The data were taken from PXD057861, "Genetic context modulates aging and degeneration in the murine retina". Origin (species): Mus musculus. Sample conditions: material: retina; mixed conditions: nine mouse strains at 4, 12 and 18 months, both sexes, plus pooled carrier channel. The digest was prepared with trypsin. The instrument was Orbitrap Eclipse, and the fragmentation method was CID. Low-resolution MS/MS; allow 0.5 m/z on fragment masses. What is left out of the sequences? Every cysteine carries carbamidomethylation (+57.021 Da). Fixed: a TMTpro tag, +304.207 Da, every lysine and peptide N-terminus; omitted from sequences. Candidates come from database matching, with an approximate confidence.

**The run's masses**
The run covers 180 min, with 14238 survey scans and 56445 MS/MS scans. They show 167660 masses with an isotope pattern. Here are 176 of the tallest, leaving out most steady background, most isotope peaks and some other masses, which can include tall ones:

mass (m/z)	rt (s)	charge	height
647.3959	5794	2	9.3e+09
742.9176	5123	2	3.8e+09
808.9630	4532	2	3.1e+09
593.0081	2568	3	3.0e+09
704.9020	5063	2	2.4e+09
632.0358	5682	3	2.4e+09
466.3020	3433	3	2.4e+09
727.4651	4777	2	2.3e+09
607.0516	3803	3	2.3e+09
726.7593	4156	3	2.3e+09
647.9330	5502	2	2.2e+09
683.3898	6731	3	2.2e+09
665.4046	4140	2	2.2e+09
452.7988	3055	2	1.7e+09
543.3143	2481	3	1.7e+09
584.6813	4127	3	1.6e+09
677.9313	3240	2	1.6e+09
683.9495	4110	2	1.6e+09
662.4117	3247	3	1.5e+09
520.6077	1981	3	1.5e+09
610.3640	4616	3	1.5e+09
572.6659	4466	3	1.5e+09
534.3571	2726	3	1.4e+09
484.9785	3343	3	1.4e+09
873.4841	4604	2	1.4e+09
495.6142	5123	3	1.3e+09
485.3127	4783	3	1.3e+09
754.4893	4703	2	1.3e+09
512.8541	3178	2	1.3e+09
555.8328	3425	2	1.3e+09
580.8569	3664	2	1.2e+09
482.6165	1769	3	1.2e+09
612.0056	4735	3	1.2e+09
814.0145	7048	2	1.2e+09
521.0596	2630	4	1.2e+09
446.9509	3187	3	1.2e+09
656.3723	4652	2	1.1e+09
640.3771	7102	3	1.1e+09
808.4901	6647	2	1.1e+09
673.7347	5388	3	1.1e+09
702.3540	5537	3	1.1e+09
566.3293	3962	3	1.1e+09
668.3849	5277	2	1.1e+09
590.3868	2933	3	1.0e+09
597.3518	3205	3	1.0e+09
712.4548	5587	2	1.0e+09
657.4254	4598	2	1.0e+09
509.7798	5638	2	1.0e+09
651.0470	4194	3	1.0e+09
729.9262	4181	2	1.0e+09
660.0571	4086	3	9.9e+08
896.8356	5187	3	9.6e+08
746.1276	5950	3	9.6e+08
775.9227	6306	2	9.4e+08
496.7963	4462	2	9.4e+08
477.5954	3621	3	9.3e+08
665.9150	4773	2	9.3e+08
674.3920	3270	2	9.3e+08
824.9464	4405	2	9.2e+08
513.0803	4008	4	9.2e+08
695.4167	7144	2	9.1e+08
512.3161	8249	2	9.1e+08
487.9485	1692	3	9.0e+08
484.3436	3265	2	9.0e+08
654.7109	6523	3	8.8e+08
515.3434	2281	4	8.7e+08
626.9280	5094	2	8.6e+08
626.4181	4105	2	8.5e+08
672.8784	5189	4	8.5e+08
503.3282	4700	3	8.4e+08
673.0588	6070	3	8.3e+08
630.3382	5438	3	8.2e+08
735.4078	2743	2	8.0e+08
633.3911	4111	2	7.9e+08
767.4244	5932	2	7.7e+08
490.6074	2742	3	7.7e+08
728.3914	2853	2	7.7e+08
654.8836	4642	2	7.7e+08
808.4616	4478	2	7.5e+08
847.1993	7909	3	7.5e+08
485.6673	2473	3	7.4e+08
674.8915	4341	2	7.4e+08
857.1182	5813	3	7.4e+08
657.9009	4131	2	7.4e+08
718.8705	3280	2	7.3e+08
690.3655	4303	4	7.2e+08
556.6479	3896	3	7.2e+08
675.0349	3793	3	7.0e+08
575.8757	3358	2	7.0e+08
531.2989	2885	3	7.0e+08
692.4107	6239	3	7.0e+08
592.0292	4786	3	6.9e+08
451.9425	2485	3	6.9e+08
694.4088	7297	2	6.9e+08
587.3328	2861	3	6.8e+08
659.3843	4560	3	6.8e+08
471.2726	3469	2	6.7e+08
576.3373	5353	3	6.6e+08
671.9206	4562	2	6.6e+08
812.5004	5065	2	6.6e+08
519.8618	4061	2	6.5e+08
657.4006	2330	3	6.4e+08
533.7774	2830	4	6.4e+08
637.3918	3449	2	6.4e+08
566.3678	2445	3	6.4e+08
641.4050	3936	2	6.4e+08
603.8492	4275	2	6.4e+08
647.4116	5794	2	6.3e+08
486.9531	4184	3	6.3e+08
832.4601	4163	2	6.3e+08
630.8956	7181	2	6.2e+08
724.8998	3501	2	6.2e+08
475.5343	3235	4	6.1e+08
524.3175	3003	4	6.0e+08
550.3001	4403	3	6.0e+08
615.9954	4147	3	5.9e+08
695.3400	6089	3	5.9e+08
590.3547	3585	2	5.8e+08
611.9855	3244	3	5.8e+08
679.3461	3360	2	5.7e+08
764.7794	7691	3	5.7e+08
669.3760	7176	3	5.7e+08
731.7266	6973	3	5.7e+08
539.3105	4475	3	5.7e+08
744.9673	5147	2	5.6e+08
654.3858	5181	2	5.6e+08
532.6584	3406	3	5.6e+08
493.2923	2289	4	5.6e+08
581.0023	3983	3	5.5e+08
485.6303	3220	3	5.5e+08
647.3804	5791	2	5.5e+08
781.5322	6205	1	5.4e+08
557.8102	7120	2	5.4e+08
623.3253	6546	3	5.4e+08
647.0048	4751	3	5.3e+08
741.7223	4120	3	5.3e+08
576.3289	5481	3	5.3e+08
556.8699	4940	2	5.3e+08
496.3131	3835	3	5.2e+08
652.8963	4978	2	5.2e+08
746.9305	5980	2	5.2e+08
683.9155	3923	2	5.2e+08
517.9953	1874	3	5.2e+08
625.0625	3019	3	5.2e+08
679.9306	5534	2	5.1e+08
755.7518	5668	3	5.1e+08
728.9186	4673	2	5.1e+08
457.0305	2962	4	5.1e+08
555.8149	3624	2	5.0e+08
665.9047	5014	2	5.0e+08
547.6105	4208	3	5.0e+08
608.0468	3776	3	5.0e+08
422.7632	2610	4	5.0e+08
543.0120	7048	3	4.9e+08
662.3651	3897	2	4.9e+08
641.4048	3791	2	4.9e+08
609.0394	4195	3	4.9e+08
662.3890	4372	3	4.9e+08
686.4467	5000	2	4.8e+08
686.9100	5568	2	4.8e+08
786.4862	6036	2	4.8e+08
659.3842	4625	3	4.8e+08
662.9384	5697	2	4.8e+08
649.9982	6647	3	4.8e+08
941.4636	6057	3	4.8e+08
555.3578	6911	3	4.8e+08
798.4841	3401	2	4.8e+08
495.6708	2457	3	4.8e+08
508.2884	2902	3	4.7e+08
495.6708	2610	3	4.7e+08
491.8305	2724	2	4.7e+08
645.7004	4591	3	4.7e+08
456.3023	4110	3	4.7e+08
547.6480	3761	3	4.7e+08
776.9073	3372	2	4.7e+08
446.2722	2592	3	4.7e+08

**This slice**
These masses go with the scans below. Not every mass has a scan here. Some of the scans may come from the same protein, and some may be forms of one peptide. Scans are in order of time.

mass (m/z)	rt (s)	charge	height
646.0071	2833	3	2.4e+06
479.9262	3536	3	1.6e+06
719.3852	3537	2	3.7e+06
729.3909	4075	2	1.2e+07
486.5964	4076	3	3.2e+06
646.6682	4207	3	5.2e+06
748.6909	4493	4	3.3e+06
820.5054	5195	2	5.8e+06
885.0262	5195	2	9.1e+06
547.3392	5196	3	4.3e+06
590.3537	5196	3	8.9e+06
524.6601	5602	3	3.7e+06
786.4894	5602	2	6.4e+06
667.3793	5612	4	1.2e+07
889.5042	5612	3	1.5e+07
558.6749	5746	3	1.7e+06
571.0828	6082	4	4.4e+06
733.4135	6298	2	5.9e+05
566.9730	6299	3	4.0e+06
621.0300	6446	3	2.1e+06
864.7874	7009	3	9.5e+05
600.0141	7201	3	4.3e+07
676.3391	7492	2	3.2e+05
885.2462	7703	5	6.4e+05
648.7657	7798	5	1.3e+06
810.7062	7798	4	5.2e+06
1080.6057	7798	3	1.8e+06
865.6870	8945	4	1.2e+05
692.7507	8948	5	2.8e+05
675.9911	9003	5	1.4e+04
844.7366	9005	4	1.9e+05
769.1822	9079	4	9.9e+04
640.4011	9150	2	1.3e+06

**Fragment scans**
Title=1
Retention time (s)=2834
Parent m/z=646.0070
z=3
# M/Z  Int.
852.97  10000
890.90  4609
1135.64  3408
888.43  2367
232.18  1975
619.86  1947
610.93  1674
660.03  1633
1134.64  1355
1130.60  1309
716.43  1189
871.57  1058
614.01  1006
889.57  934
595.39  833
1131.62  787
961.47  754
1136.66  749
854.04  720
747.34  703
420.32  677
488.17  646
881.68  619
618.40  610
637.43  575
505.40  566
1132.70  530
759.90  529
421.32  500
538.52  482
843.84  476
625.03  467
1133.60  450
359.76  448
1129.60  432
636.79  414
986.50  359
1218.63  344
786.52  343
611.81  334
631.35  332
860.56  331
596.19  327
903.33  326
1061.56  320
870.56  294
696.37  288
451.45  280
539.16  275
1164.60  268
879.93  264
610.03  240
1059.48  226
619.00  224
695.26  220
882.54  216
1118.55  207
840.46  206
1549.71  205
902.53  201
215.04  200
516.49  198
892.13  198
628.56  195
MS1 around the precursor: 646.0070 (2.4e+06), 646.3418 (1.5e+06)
Peak annotations: 232.18 y2, 505.40 y5, 618.40 y6, 747.34 y7, 860.56 y8, 961.47 y9, 1218.63 y12, 610.03 y12^2+, 359.76 b3^2+, 595.39 b8^2+, 660.03 b9^2+, 716.43 b10^2+, 759.90 b11^2+, 852.97 b13^2+, 881.68 b14^2+, 215.04 y2-NH3
Interpretation: RQEGAETLELSADGR
Confidence: 0.99
Source protein: Vesicular glutamate transporter 1 (Slc17a7, Q3TXX4)

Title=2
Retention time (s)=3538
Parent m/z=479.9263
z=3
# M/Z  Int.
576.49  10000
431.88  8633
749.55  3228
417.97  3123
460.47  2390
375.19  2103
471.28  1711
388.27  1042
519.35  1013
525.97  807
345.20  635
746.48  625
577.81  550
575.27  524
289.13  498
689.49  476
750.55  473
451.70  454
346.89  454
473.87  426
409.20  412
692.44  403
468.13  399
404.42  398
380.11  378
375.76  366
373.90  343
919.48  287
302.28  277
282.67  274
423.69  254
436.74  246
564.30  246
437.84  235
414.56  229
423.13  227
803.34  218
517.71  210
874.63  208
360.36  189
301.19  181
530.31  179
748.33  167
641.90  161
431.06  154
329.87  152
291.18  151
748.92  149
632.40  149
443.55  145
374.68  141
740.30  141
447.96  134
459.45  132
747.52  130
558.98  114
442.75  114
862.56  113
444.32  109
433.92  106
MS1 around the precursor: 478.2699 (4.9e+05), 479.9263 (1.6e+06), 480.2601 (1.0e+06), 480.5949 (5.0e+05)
Peak annotations: 388.27 y3, 519.35 y4, 576.49 y5, 689.49 y6, 345.20 y6^2+, 746.48 y7, 373.90 y7^2+, 874.63 y8, 404.42 b1, 564.30 b2, 692.44 b3, 749.55 b4, 375.19 b4^2+, 862.56 b5, 431.88 b5^2+, 919.48 b6, 460.47 b6^2+, 525.97 b7^2+, 747.52 y7 13C, 750.55 b4 13C
Interpretation: VCQGIGMVNR
Confidence: 0.99
Source protein: Peptidyl-prolyl cis-trans isomerase-like 1 (Ppil1, Q9D0W5)

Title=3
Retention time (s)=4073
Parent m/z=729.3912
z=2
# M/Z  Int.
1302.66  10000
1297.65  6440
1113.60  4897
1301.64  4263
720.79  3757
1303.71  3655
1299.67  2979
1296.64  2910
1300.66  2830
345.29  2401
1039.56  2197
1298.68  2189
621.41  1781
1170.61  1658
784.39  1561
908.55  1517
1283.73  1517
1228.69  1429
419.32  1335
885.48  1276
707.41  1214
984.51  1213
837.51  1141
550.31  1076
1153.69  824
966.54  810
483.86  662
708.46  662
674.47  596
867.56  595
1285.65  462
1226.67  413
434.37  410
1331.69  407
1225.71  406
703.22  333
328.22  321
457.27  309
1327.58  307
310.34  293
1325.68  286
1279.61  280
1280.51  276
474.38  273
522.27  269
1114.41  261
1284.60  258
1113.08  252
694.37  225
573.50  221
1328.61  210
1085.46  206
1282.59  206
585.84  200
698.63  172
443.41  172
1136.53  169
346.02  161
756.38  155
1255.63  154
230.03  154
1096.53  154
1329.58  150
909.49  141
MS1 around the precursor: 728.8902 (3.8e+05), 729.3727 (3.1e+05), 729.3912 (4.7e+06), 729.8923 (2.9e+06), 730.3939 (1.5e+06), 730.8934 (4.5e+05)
Peak annotations: 345.29 y3, 474.38 y4, 573.50 y5, 674.47 y6, 837.51 y7, 908.55 y8, 1039.56 y9, 419.32 b1, 550.31 b2, 621.41 b3, 784.39 b4, 885.48 b5, 984.51 b6, 1113.60 b7, 1170.61 b8, 1283.73 b9, 328.22 y3-NH3, 457.27 y4-NH3, 867.56 b5-H2O, 966.54 b6-H2O, 1096.53 b7-NH3, 1153.69 b8-NH3, 522.27 a2, 720.79 precursor-H2O^2+, 909.49 y8 13C, 1114.41 b7 13C, 1284.60 b9 13C
Interpretation: NMAYTVEGIR
Confidence: 0.99
Source protein: Cytochrome b-c1 complex subunit 2, mitochondrial (Uqcrc2, Q9DB77)

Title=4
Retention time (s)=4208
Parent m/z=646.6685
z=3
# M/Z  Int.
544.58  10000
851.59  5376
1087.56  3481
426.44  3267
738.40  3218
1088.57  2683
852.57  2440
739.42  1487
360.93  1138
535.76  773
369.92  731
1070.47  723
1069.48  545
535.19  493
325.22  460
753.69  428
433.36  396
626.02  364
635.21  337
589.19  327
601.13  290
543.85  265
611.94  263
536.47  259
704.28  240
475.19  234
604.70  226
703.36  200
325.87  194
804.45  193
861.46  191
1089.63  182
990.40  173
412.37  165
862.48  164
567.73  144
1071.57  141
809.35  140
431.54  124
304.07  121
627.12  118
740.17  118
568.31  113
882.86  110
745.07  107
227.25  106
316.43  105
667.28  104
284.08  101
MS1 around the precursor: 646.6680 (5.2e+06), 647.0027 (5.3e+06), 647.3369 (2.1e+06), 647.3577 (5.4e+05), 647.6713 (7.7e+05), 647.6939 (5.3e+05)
Peak annotations: 433.36 y3, 589.19 y5, 1087.56 y10, 544.58 y10^2+, 601.13 y11^2+, 738.40 b4, 851.59 b5, 426.44 b5^2+, 753.69 b12^2+, 1069.48 y10-H2O, 1070.47 y10-NH3, 360.93 b4-H2O^2+, 739.42 b4 13C, 852.57 b5 13C, 1071.57 y10-NH3 13C, 1088.57 y10 13C
Interpretation: NFTAIPEGTNGVEER
Confidence: 0.99
Source protein: Dihydropyrimidinase-related protein 3 (Dpysl3, Q62188)

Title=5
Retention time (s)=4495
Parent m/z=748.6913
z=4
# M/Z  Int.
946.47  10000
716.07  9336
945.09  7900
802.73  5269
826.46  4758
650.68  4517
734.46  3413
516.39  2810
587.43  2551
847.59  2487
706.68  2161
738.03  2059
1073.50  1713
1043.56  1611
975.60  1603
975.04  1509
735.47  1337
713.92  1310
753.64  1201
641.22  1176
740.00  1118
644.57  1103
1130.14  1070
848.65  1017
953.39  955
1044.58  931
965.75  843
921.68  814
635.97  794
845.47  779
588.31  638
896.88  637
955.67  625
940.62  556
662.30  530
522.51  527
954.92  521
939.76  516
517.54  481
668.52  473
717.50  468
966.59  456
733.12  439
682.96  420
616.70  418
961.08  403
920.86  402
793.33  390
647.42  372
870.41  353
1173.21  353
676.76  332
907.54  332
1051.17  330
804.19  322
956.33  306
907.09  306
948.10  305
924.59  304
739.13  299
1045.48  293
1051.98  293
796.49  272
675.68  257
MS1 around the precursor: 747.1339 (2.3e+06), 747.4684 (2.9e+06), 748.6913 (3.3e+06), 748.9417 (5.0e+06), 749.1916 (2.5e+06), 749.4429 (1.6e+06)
Peak annotations: 516.39 y5, 587.43 y6, 734.46 y7, 847.59 y8, 946.47 y9, 1173.21 y19^2+, 647.42 b4, 924.59 b12^2+, 975.04 b13^2+, 650.68 b13^3+, 1073.50 b15^2+, 716.07 b15^3+, 1130.14 b16^2+, 753.64 b16^3+, 802.73 b17^3+, 826.46 b18^3+, 1043.56 y10 or y17^2+, 517.54 y5 13C, 588.31 y6 13C, 735.47 y7 13C, 848.65 y8 13C
Interpretation: GATIPYRPKPASTPVIFAGGQVR
Confidence: 0.99
Source protein: a variant or close relative of Poly(rC)-binding protein 3 (Pcbp3, P57722)

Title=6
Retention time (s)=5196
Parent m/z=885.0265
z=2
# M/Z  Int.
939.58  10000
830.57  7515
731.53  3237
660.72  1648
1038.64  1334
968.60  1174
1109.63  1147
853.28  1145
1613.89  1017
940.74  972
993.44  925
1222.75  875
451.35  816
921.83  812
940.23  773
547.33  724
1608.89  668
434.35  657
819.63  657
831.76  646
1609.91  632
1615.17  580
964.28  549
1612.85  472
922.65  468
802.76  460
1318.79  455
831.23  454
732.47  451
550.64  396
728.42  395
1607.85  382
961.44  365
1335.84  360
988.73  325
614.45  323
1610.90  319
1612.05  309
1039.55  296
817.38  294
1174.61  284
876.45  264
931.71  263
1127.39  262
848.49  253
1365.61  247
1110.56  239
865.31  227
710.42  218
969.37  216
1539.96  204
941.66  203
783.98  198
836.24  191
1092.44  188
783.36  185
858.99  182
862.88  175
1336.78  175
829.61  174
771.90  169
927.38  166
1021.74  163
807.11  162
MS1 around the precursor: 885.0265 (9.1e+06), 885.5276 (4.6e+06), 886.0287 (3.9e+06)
Peak annotations: 451.35 y1, 614.45 y2, 728.42 y3, 939.58 y5, 1038.64 y6, 1109.63 y7, 1222.75 y8, 1335.84 y9, 547.33 b2, 731.53 b4, 830.57 b5, 710.42 y3-H2O, 732.47 b4 13C, 1039.55 y6 13C, 1110.56 y7 13C, 1336.78 y9 13C
Interpretation: ELLAVPNNYK
Confidence: 0.99
Source protein: Phosphoserine aminotransferase (Psat1, Q99K85)

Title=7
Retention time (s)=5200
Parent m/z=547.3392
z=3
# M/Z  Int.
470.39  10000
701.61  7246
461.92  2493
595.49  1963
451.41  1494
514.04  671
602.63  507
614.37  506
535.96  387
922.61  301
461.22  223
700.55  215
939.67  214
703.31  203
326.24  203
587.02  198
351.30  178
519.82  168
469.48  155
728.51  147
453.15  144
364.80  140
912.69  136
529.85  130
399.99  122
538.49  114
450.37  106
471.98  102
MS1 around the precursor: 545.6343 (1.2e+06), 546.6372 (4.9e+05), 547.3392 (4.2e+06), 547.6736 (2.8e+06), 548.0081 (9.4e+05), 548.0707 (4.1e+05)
Relative to scan 6, the neutral mass is about 129.04 Da lighter. The two peak together, so the shorter may have broken off the longer in the ion source. Shared peaks include scan 6's y1, y2 and y5. Shifted by that mass: that scan's b4 to 602.63 (b3 here), b5 to 701.61 (b4 here).
Peak annotations: 451.41 y1, 614.37 y2, 939.67 y5, 470.39 y5^2+, 602.63 b3, 701.61 b4, 912.69 b6, 514.04 b7^2+, 595.49 b8^2+, 922.61 y5-NH3, 461.92 y5-NH3^2+
Interpretation: LLAVPNNYK
Confidence: 0.99
Source protein: Phosphoserine aminotransferase (Psat1, Q99K85)

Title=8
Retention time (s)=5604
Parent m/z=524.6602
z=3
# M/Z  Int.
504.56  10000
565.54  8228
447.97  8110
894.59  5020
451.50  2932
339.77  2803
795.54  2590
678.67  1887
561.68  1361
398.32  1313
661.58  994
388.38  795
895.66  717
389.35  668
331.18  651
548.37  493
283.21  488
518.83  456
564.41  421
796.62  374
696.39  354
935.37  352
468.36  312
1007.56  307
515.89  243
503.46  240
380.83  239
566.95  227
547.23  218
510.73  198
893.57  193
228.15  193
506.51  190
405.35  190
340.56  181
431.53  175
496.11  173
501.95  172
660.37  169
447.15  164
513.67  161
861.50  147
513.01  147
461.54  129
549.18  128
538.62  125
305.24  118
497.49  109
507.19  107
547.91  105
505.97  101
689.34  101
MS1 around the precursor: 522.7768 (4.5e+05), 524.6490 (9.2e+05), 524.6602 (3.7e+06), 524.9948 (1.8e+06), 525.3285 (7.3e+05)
Peak annotations: 451.50 y1, 565.54 y2, 283.21 y2^2+, 678.67 y3, 339.77 y3^2+, 468.36 b1, 696.39 b3, 795.54 b4, 398.32 b4^2+, 894.59 b5, 447.97 b5^2+, 1007.56 b6, 504.56 b6^2+, 561.68 b7^2+, 548.37 y2-NH3, 661.58 y3-NH3, 518.83 precursor-H2O^3+, 549.18 y2-NH3 13C, 796.62 b4 13C, 895.66 b5 13C
Interpretation: YIDVVINK
Confidence: 0.99
Source protein: KH domain-containing, RNA-binding, signal transduction-associated protein 3 (Khdrbs3, Q9R226)

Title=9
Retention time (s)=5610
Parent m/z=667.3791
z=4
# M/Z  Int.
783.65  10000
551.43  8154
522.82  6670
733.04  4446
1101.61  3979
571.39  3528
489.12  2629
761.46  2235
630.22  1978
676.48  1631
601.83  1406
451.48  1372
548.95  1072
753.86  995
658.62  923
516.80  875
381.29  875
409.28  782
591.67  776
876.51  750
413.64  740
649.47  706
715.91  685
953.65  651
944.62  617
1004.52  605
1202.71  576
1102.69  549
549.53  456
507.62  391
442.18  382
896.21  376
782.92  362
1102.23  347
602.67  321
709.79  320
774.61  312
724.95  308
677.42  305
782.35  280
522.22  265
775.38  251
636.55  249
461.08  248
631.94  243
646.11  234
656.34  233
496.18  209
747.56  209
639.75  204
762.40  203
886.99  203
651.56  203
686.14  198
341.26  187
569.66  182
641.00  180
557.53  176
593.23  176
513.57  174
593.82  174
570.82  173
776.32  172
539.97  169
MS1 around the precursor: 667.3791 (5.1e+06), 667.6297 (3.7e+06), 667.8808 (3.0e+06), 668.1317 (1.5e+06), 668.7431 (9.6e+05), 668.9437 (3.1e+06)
Peak annotations: 409.28 y3, 522.22 y4, 761.46 y7, 381.29 y7^2+, 876.51 y8, 1004.52 y9, 1101.61 y10, 551.43 y10^2+, 1202.71 y11, 601.83 y11^2+, 658.62 y12^2+, 571.39 b8^2+, 676.48 b10^2+, 733.04 b11^2+, 783.65 b12^2+, 896.21 b14^2+, 953.65 b15^2+, 762.40 y7 13C
Interpretation: RPGTLSPQPLLTPQDPAALSFR
Confidence: 0.99
Source protein: Purkinje cell protein 2 (Pcp2, P12660)

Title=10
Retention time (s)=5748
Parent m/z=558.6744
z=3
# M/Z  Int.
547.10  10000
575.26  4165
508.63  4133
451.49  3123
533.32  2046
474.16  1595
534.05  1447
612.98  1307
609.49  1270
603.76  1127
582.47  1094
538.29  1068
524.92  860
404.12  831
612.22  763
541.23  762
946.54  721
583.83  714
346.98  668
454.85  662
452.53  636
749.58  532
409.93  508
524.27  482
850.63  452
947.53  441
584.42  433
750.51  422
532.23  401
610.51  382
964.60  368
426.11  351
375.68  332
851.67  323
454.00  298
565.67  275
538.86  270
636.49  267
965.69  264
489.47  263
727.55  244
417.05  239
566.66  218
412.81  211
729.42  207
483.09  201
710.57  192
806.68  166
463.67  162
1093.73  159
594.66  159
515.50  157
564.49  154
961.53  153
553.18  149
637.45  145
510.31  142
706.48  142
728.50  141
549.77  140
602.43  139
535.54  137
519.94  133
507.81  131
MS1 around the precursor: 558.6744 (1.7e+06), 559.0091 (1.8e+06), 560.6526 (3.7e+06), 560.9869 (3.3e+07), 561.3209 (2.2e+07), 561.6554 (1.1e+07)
Peak annotations: 451.49 y1, 508.63 y2, 609.49 y3, 412.81 y5^2+, 489.47 b2, 636.49 b3, 749.58 b4, 850.63 b5, 964.60 b6, 533.32 b7^2+, 474.16 b6-H2O^2+, 575.26 b8-H2O^2+, 452.53 y1 13C, 610.51 y3 13C, 637.45 b3 13C, 965.69 b6 13C
Interpretation: LAFLTNTTGK
Confidence: 0.99
Source protein: 1-phosphatidylinositol 4,5-bisphosphate phosphodiesterase (Plcb4, Q91UZ1)

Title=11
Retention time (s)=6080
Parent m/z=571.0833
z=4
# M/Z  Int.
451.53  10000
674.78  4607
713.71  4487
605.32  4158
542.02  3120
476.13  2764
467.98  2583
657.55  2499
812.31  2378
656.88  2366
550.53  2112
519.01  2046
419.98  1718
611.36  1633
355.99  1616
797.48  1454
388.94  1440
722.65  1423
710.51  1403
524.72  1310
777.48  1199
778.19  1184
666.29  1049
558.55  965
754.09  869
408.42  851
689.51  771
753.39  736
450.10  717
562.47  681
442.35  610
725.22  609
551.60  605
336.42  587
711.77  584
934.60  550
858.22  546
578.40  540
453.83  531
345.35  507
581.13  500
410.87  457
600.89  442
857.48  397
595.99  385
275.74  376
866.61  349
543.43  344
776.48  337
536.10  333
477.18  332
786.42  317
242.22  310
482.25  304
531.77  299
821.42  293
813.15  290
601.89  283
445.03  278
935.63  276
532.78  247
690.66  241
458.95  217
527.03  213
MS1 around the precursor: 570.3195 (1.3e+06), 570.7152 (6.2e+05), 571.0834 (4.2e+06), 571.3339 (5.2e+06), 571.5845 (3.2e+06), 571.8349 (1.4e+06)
Peak annotations: 451.53 y1, 550.53 y2, 710.51 y3, 355.99 y3^2+, 419.98 y4^2+, 674.78 y9^2+, 725.22 y10^2+, 689.51 b4, 776.48 b5, 388.94 b5^2+, 666.29 b11^2+, 722.65 b12^2+, 866.61 b14^2+, 558.55 b3-H2O, 713.71 b12-H2O^2+, 777.48 b13-H2O^2+, 551.60 y2 13C, 690.66 b4 13C
Interpretation: AVTISGTPDAIIQCVK
Confidence: 0.99
Source protein: Poly(rC)-binding protein 3 (Pcbp3, P57722)

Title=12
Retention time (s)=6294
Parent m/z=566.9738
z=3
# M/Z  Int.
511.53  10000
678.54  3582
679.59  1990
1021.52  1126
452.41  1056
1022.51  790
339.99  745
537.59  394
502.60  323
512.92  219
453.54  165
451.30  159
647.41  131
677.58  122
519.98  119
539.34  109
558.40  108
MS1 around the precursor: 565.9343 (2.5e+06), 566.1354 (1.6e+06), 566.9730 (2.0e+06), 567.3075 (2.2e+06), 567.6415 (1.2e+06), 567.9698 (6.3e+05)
Peak annotations: 1021.52 y8, 511.53 y8^2+, 452.41 b1, 678.54 b3, 339.99 b3^2+, 537.59 a2, 453.54 b1 13C, 679.59 b3 13C, 1022.51 y8 13C
Interpretation: FLIPDYNDEIR
Confidence: 0.60
Not ruled out: something unlisted 0.40
Source protein: KH domain-containing, RNA-binding, signal transduction-associated protein 3 (Khdrbs3, Q9R226), if the peptide is right

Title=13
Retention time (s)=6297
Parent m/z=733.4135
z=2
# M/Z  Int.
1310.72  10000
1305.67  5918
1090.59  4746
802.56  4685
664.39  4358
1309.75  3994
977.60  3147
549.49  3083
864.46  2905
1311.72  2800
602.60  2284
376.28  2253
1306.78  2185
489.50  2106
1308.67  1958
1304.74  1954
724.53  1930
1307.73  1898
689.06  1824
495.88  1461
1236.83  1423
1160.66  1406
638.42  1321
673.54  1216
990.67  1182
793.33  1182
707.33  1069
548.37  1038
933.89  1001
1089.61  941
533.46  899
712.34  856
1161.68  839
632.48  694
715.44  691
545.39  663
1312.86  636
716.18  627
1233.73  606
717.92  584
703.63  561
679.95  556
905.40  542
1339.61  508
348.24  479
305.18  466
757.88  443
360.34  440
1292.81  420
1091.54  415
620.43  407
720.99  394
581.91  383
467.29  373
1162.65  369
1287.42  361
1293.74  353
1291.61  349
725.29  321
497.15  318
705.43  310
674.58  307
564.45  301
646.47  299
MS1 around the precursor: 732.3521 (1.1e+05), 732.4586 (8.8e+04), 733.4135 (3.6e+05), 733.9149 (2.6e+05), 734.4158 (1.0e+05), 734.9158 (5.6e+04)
Peak annotations: 533.46 y5, 664.39 y6, 793.33 y7, 864.46 y8, 977.60 y9, 1090.59 y10, 376.28 b1, 602.60 b3, 673.54 b4, 802.56 b5, 990.67 b7, 1089.61 b8, 1160.66 b9, 348.24 a1, 489.50 b2 or y9^2+, 724.53 precursor-H2O^2+, 674.58 b4 13C, 1091.54 y10 13C, 1161.68 b9 13C
Interpretation: ALLAEMGVAMR
Confidence: 0.99
Source protein: Kinesin-like protein KIF1A (Kif1a, P33173)

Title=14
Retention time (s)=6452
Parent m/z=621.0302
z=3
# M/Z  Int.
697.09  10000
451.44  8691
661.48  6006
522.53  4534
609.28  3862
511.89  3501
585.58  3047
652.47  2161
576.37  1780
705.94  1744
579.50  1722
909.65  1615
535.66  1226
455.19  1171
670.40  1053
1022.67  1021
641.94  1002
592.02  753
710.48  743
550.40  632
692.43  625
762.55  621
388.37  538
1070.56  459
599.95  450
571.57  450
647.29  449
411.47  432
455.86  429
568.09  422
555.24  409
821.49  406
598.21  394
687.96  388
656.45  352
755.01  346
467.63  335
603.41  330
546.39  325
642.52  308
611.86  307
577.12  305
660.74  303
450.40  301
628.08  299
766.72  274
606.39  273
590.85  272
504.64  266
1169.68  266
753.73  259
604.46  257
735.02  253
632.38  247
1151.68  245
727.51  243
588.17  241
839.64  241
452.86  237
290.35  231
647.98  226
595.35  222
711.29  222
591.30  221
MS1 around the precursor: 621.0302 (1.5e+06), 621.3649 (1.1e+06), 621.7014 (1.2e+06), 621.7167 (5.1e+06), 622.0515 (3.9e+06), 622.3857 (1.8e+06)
Peak annotations: 451.44 y1, 522.53 y2, 609.28 y3, 710.48 y4, 839.64 y5, 550.40 y7^2+, 762.55 b4, 909.65 b5, 455.19 b5^2+, 1022.67 b6, 511.89 b6^2+, 1151.68 b7, 576.37 b7^2+, 670.40 b9^2+, 705.94 b10^2+, 661.48 b9-H2O^2+, 697.09 b10-H2O^2+, 603.41 a3, 711.29 y4 13C
Interpretation: LNVMFIETSAK
Confidence: 0.99
Source protein: Ras-related protein Rab-6A (Rab6a, P35279)

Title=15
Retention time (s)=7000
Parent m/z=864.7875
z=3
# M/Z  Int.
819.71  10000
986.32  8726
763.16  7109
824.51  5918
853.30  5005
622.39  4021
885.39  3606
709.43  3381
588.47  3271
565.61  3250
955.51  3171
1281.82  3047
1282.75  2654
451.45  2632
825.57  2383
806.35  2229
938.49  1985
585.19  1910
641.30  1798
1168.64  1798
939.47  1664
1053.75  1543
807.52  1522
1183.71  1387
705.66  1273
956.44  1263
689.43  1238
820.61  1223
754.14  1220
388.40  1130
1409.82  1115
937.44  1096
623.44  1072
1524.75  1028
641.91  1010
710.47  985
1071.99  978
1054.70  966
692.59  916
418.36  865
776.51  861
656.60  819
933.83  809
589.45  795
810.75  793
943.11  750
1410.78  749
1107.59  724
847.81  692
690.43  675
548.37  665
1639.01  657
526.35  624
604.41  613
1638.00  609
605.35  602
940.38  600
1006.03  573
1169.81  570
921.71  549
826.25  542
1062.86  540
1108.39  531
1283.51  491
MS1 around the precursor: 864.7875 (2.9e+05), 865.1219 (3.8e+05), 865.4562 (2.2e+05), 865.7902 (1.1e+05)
Peak annotations: 451.45 y1, 565.61 y2, 622.39 y3, 709.43 y4, 824.51 y5, 955.51 y6, 1183.71 y8, 656.60 y9^2+, 418.36 b1, 588.47 b3, 689.43 b4, 776.51 b5, 1053.75 b7, 1168.64 b8, 1281.82 b9, 641.30 b9^2+, 1409.82 b10, 705.66 b10^2+, 1524.75 b11, 763.16 b11^2+, 1638.00 b12, 819.71 b12^2+, 885.39 b13^2+, 986.32 b15^2+, 1071.99 b17^2+, 548.37 y2-NH3, 604.41 y3-H2O, 692.59 y4-NH3, 806.35 y5-H2O, 937.44 y6-H2O, 938.49 y6-NH3, 921.71 b6-H2O, 754.14 b11-H2O^2+, 810.75 b12-H2O^2+, 933.83 b14-H2O^2+, 1062.86 b17-H2O^2+, 589.45 b3 13C, 623.44 y3 13C, 690.43 b4 13C, 710.47 y4 13C, 825.57 y5 13C, 956.44 y6 13C, 1054.70 b7 13C, 1169.81 b8 13C, 1282.75 b9 13C, 1410.78 b10 13C, 1639.01 b12 13C
Interpretation: LAVTSYNDIQDLMDSGNK
Confidence: 0.99
Source protein: Kinesin-like protein KIF1A (Kif1a, P33173)

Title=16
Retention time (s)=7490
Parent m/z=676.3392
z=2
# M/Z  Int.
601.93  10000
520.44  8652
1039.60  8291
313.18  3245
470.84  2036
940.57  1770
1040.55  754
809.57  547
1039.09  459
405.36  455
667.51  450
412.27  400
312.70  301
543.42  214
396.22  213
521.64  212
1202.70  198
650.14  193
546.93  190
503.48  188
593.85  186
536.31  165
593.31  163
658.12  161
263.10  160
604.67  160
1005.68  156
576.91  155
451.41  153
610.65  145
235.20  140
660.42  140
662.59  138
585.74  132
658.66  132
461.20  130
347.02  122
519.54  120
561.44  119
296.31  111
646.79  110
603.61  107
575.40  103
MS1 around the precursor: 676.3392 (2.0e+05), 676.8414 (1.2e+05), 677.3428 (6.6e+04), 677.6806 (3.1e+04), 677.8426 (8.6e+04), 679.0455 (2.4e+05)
Peak annotations: 313.18 y2, 412.27 y3, 543.42 y4, 809.57 b5, 940.57 b6, 470.84 b6^2+, 1039.60 b7, 1202.70 b8, 667.51 precursor-H2O^2+, 1040.55 b7 13C
Interpretation: GVNSFMVYM
Confidence: 0.99
Source protein: Dihydropyrimidinase-related protein 3 (Dpysl3, Q62188)

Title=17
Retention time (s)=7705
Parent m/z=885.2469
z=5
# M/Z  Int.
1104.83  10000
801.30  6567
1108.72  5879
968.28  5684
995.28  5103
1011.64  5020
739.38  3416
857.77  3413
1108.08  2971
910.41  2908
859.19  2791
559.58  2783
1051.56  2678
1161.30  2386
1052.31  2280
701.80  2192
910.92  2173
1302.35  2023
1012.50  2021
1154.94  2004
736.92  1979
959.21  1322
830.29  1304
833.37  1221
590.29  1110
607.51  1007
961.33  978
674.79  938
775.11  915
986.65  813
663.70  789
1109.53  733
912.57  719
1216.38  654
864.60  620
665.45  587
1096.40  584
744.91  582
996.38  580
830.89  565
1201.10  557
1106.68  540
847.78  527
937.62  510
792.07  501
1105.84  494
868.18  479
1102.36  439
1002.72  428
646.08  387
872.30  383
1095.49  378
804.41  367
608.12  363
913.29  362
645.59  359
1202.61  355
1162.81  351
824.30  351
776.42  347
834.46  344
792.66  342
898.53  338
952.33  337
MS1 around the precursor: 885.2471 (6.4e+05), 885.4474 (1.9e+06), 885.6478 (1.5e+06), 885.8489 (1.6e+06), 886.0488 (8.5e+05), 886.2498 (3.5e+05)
Peak annotations: 590.29 y5, 776.42 y6, 833.37 y7, 961.33 y8, 910.41 y13^2+, 968.28 y14^2+, 1011.64 y15^2+, 1104.83 y16^2+, 736.92 y16^3+, 1161.30 y17^2+, 559.58 b7^2+, 801.30 b12^2+, 857.77 b13^2+, 995.28 b15^2+, 1051.56 b16^2+, 1108.08 b17^2+, 1201.10 b18^2+, 1302.35 b20^2+, 1154.94 b25^3+, 834.46 y7 13C
Interpretation: IMRPTDVPDTGLLCDLLWSDPDKDVQGWGENDR
Confidence: 0.99
Source protein: Serine/threonine-protein phosphatase PP1-beta catalytic subunit (Ppp1cb, P62141)

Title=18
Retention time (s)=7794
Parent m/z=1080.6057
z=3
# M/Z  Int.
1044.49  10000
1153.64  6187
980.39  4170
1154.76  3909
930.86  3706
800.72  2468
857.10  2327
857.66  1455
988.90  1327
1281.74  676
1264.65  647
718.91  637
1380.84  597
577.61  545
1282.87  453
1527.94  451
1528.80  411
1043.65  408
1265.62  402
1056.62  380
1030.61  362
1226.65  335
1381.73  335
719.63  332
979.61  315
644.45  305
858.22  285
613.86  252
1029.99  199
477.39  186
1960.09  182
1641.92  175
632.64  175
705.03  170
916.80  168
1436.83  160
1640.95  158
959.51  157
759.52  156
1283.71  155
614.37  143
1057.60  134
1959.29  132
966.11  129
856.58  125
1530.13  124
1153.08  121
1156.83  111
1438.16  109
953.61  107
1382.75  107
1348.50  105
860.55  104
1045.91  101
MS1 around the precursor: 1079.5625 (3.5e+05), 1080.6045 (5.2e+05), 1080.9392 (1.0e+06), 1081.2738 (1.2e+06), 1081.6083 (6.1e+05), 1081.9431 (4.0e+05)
Peak annotations: 644.45 y5, 959.51 y8, 1056.62 y9, 1153.64 y10, 577.61 y10^2+, 1281.74 y11, 1380.84 y12, 1527.94 y13, 1640.95 y14, 953.61 b3, 1226.65 b5, 613.86 b5^2+, 718.91 b7^2+, 800.72 b8^2+, 857.10 b9^2+, 930.86 b10^2+, 980.39 b11^2+, 1044.49 b12^2+, 1264.65 y11-NH3, 1057.60 y9 13C, 1154.76 y10 13C, 1265.62 y11-NH3 13C, 1282.87 y11 13C, 1381.73 y12 13C, 1528.80 y13 13C, 1641.92 y14 13C
Interpretation: KTDLCPIYIFVQPPSLDVLEQR
Confidence: 0.99
Source protein: Guanylate kinase (Guk1, Q64520)

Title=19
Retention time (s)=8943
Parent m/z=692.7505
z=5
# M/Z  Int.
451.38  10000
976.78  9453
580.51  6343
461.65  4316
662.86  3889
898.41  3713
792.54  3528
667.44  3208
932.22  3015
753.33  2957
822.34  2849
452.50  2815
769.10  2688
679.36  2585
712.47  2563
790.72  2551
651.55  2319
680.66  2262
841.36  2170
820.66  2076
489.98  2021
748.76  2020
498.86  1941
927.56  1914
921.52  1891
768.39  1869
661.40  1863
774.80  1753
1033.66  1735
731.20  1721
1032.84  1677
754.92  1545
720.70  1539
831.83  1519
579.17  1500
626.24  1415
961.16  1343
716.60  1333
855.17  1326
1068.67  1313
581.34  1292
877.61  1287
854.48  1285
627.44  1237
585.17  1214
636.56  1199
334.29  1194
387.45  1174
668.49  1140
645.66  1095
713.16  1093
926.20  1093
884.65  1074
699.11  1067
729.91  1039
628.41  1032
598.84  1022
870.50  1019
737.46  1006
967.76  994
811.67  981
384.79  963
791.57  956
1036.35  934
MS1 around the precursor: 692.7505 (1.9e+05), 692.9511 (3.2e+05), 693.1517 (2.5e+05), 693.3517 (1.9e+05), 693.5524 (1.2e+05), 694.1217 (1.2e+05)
Peak annotations: 451.38 y1, 580.51 y2, 667.44 y3, 334.29 y3^2+, 768.39 y4, 384.79 y4^2+, 662.86 y9^2+, 854.48 y13^2+, 679.36 b4, 792.54 b5, 921.52 b6, 976.78 b15^2+, 1068.67 b17^2+, 661.40 b4-H2O, 932.22 b14-H2O^2+, 967.76 y15^2+ or b15-H2O^2+, 452.50 y1 13C, 581.34 y2 13C, 668.49 y3 13C
Interpretation: TEGSLEGCLDCLLQALAQNNAETSEK
Confidence: 0.99
Source protein: Rap1 GTPase-GDP dissociation stimulator 1 (Rap1gds1, E9Q912)

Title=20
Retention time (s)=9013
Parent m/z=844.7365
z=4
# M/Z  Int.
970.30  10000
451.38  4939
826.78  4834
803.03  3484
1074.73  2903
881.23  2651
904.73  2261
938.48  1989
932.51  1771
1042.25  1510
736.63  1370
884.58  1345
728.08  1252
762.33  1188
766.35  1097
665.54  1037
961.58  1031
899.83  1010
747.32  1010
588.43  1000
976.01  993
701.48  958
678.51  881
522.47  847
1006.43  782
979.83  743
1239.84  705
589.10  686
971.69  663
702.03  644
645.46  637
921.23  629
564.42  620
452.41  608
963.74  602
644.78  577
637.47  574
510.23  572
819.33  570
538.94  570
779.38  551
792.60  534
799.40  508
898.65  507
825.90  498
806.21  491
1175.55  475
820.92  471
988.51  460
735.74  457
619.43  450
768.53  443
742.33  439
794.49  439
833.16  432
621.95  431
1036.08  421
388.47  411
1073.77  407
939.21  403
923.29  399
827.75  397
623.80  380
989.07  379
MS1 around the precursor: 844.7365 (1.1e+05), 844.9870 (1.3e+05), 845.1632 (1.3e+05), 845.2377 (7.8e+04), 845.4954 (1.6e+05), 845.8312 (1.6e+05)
Peak annotations: 451.38 y1, 564.42 y2, 665.54 y3, 736.63 y4, 588.43 b3, 701.48 b4, 452.41 y1 13C
Interpretation: EPGLFDLVIINDDLDKAYATLK
Confidence: 0.99
Source protein: Guanylate kinase (Guk1, Q64520)

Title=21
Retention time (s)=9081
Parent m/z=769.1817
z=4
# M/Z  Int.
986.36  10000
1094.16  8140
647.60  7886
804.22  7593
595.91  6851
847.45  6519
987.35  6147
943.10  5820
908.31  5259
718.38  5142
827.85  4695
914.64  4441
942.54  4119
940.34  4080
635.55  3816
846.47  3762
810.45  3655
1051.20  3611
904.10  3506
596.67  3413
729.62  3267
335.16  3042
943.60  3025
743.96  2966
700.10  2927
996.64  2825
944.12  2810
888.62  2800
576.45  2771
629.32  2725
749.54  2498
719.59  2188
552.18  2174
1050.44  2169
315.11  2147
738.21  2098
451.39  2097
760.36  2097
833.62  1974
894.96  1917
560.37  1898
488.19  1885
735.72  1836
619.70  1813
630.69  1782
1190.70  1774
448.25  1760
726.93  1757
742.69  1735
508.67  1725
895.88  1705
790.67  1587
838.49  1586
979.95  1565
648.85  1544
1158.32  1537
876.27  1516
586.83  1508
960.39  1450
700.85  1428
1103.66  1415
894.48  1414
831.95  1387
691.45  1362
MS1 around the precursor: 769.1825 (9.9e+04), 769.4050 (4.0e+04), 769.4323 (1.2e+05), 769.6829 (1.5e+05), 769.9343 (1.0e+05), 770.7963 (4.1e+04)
Peak annotations: 335.16 y2, 448.25 y3, 576.45 y4, 718.38 y6, 846.47 y7, 691.45 y12^2+, 942.54 y16^2+, 986.36 y17^2+, 1050.44 y18^2+, 560.37 b3, 888.62 b6, 1103.66 b8, 1190.70 b9, 790.67 b12^2+, 847.45 b13^2+, 629.32 y5-H2O, 894.48 y15^2+ or b14-H2O^2+
Interpretation: IAASLQSQSPEYLLPVLIQAAQLCR
Confidence: 0.99
Source protein: Signal recognition particle subunit SRP72 (Srp72, F8VQC1)

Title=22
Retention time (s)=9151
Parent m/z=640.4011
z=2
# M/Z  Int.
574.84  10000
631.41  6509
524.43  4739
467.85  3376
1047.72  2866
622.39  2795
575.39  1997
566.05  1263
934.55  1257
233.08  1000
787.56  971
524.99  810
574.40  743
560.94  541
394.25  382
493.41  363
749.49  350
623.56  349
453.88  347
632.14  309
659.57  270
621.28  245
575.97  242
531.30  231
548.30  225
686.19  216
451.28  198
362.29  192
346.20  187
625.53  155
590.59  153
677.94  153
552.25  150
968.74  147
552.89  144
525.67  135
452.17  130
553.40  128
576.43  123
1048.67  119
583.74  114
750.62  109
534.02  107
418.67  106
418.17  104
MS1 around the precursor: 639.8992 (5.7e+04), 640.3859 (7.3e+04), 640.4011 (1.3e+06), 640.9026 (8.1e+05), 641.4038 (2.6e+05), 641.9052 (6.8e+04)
Peak annotations: 233.08 y2, 493.41 y4, 621.28 y5, 749.49 y6, 531.30 b2, 659.57 b3, 787.56 b4, 934.55 b5, 1047.72 b6, 750.62 y6 13C, 1048.67 b6 13C
Interpretation: LIQQFLTL
Confidence: 0.99
Source protein: Phosphatidate cytidylyltransferase 2 (Cds2, Q99L43)

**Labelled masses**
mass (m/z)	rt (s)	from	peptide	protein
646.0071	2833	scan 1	RQEGAETLELSADGR	Slc17a7
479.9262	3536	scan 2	VCQGIGMVNR	Ppil1
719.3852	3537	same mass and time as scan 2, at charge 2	VCQGIGMVNR	Ppil1
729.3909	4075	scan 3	NMAYTVEGIR	Uqcrc2
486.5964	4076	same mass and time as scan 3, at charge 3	NMAYTVEGIR	Uqcrc2
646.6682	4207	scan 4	NFTAIPEGTNGVEER	Dpysl3
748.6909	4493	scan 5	GATIPYRPKPASTPVIFAGGQVR	a variant or close relative of Pcbp3
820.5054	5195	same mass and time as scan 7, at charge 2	LLAVPNNYK	Psat1
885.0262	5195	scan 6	ELLAVPNNYK	Psat1
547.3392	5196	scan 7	LLAVPNNYK	Psat1
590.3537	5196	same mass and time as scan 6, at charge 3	ELLAVPNNYK	Psat1
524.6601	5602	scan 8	YIDVVINK	Khdrbs3
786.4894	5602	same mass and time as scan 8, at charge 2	YIDVVINK	Khdrbs3
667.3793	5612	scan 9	RPGTLSPQPLLTPQDPAALSFR	Pcp2
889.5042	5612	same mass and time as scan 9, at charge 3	RPGTLSPQPLLTPQDPAALSFR	Pcp2
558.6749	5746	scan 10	LAFLTNTTGK	Plcb4
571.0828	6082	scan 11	AVTISGTPDAIIQCVK	Pcbp3
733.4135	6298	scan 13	ALLAEMGVAMR	Kif1a
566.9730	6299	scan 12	FLIPDYNDEIR (uncertain)	Khdrbs3, if the peptide is right
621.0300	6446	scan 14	LNVMFIETSAK	Rab6a
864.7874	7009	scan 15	LAVTSYNDIQDLMDSGNK	Kif1a
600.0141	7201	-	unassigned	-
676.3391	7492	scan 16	GVNSFMVYM	Dpysl3
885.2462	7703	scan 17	IMRPTDVPDTGLLCDLLWSDPDKDVQGWGENDR	Ppp1cb
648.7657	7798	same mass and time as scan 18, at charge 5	KTDLCPIYIFVQPPSLDVLEQR	Guk1
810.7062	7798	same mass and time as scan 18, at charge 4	KTDLCPIYIFVQPPSLDVLEQR	Guk1
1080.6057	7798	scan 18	KTDLCPIYIFVQPPSLDVLEQR	Guk1
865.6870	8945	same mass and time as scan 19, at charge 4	TEGSLEGCLDCLLQALAQNNAETSEK	Rap1gds1
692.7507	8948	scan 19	TEGSLEGCLDCLLQALAQNNAETSEK	Rap1gds1
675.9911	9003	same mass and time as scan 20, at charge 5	EPGLFDLVIINDDLDKAYATLK	Guk1
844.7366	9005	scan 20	EPGLFDLVIINDDLDKAYATLK	Guk1
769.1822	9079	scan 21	IAASLQSQSPEYLLPVLIQAAQLCR	Srp72
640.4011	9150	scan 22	LIQQFLTL	Cds2

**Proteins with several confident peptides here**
- Scans 4 and 16: 2 peptides of Dihydropyrimidinase-related protein 3 (Dpysl3, Q62188). These scans cover residues 160-168 and 347-361 of its 570 residues.
- Scans 5 and 11: 2 peptides of Poly(rC)-binding protein 3 (Pcbp3, P57722) or of its close relatives.
- Scans 6 and 7: 2 peptides of Phosphoserine aminotransferase (Psat1, Q99K85). These scans cover residues 62-71 of its 370 residues.
- Scans 13 and 15: 2 peptides of Kinesin-like protein KIF1A (Kif1a, P33173). These scans cover residues 184-201 and 467-477 of its 1695 residues.
- Scans 18 and 20: 2 peptides of Guanylate kinase (Guk1, Q64520). These scans cover residues 112-133 and 161-182 of its 198 residues.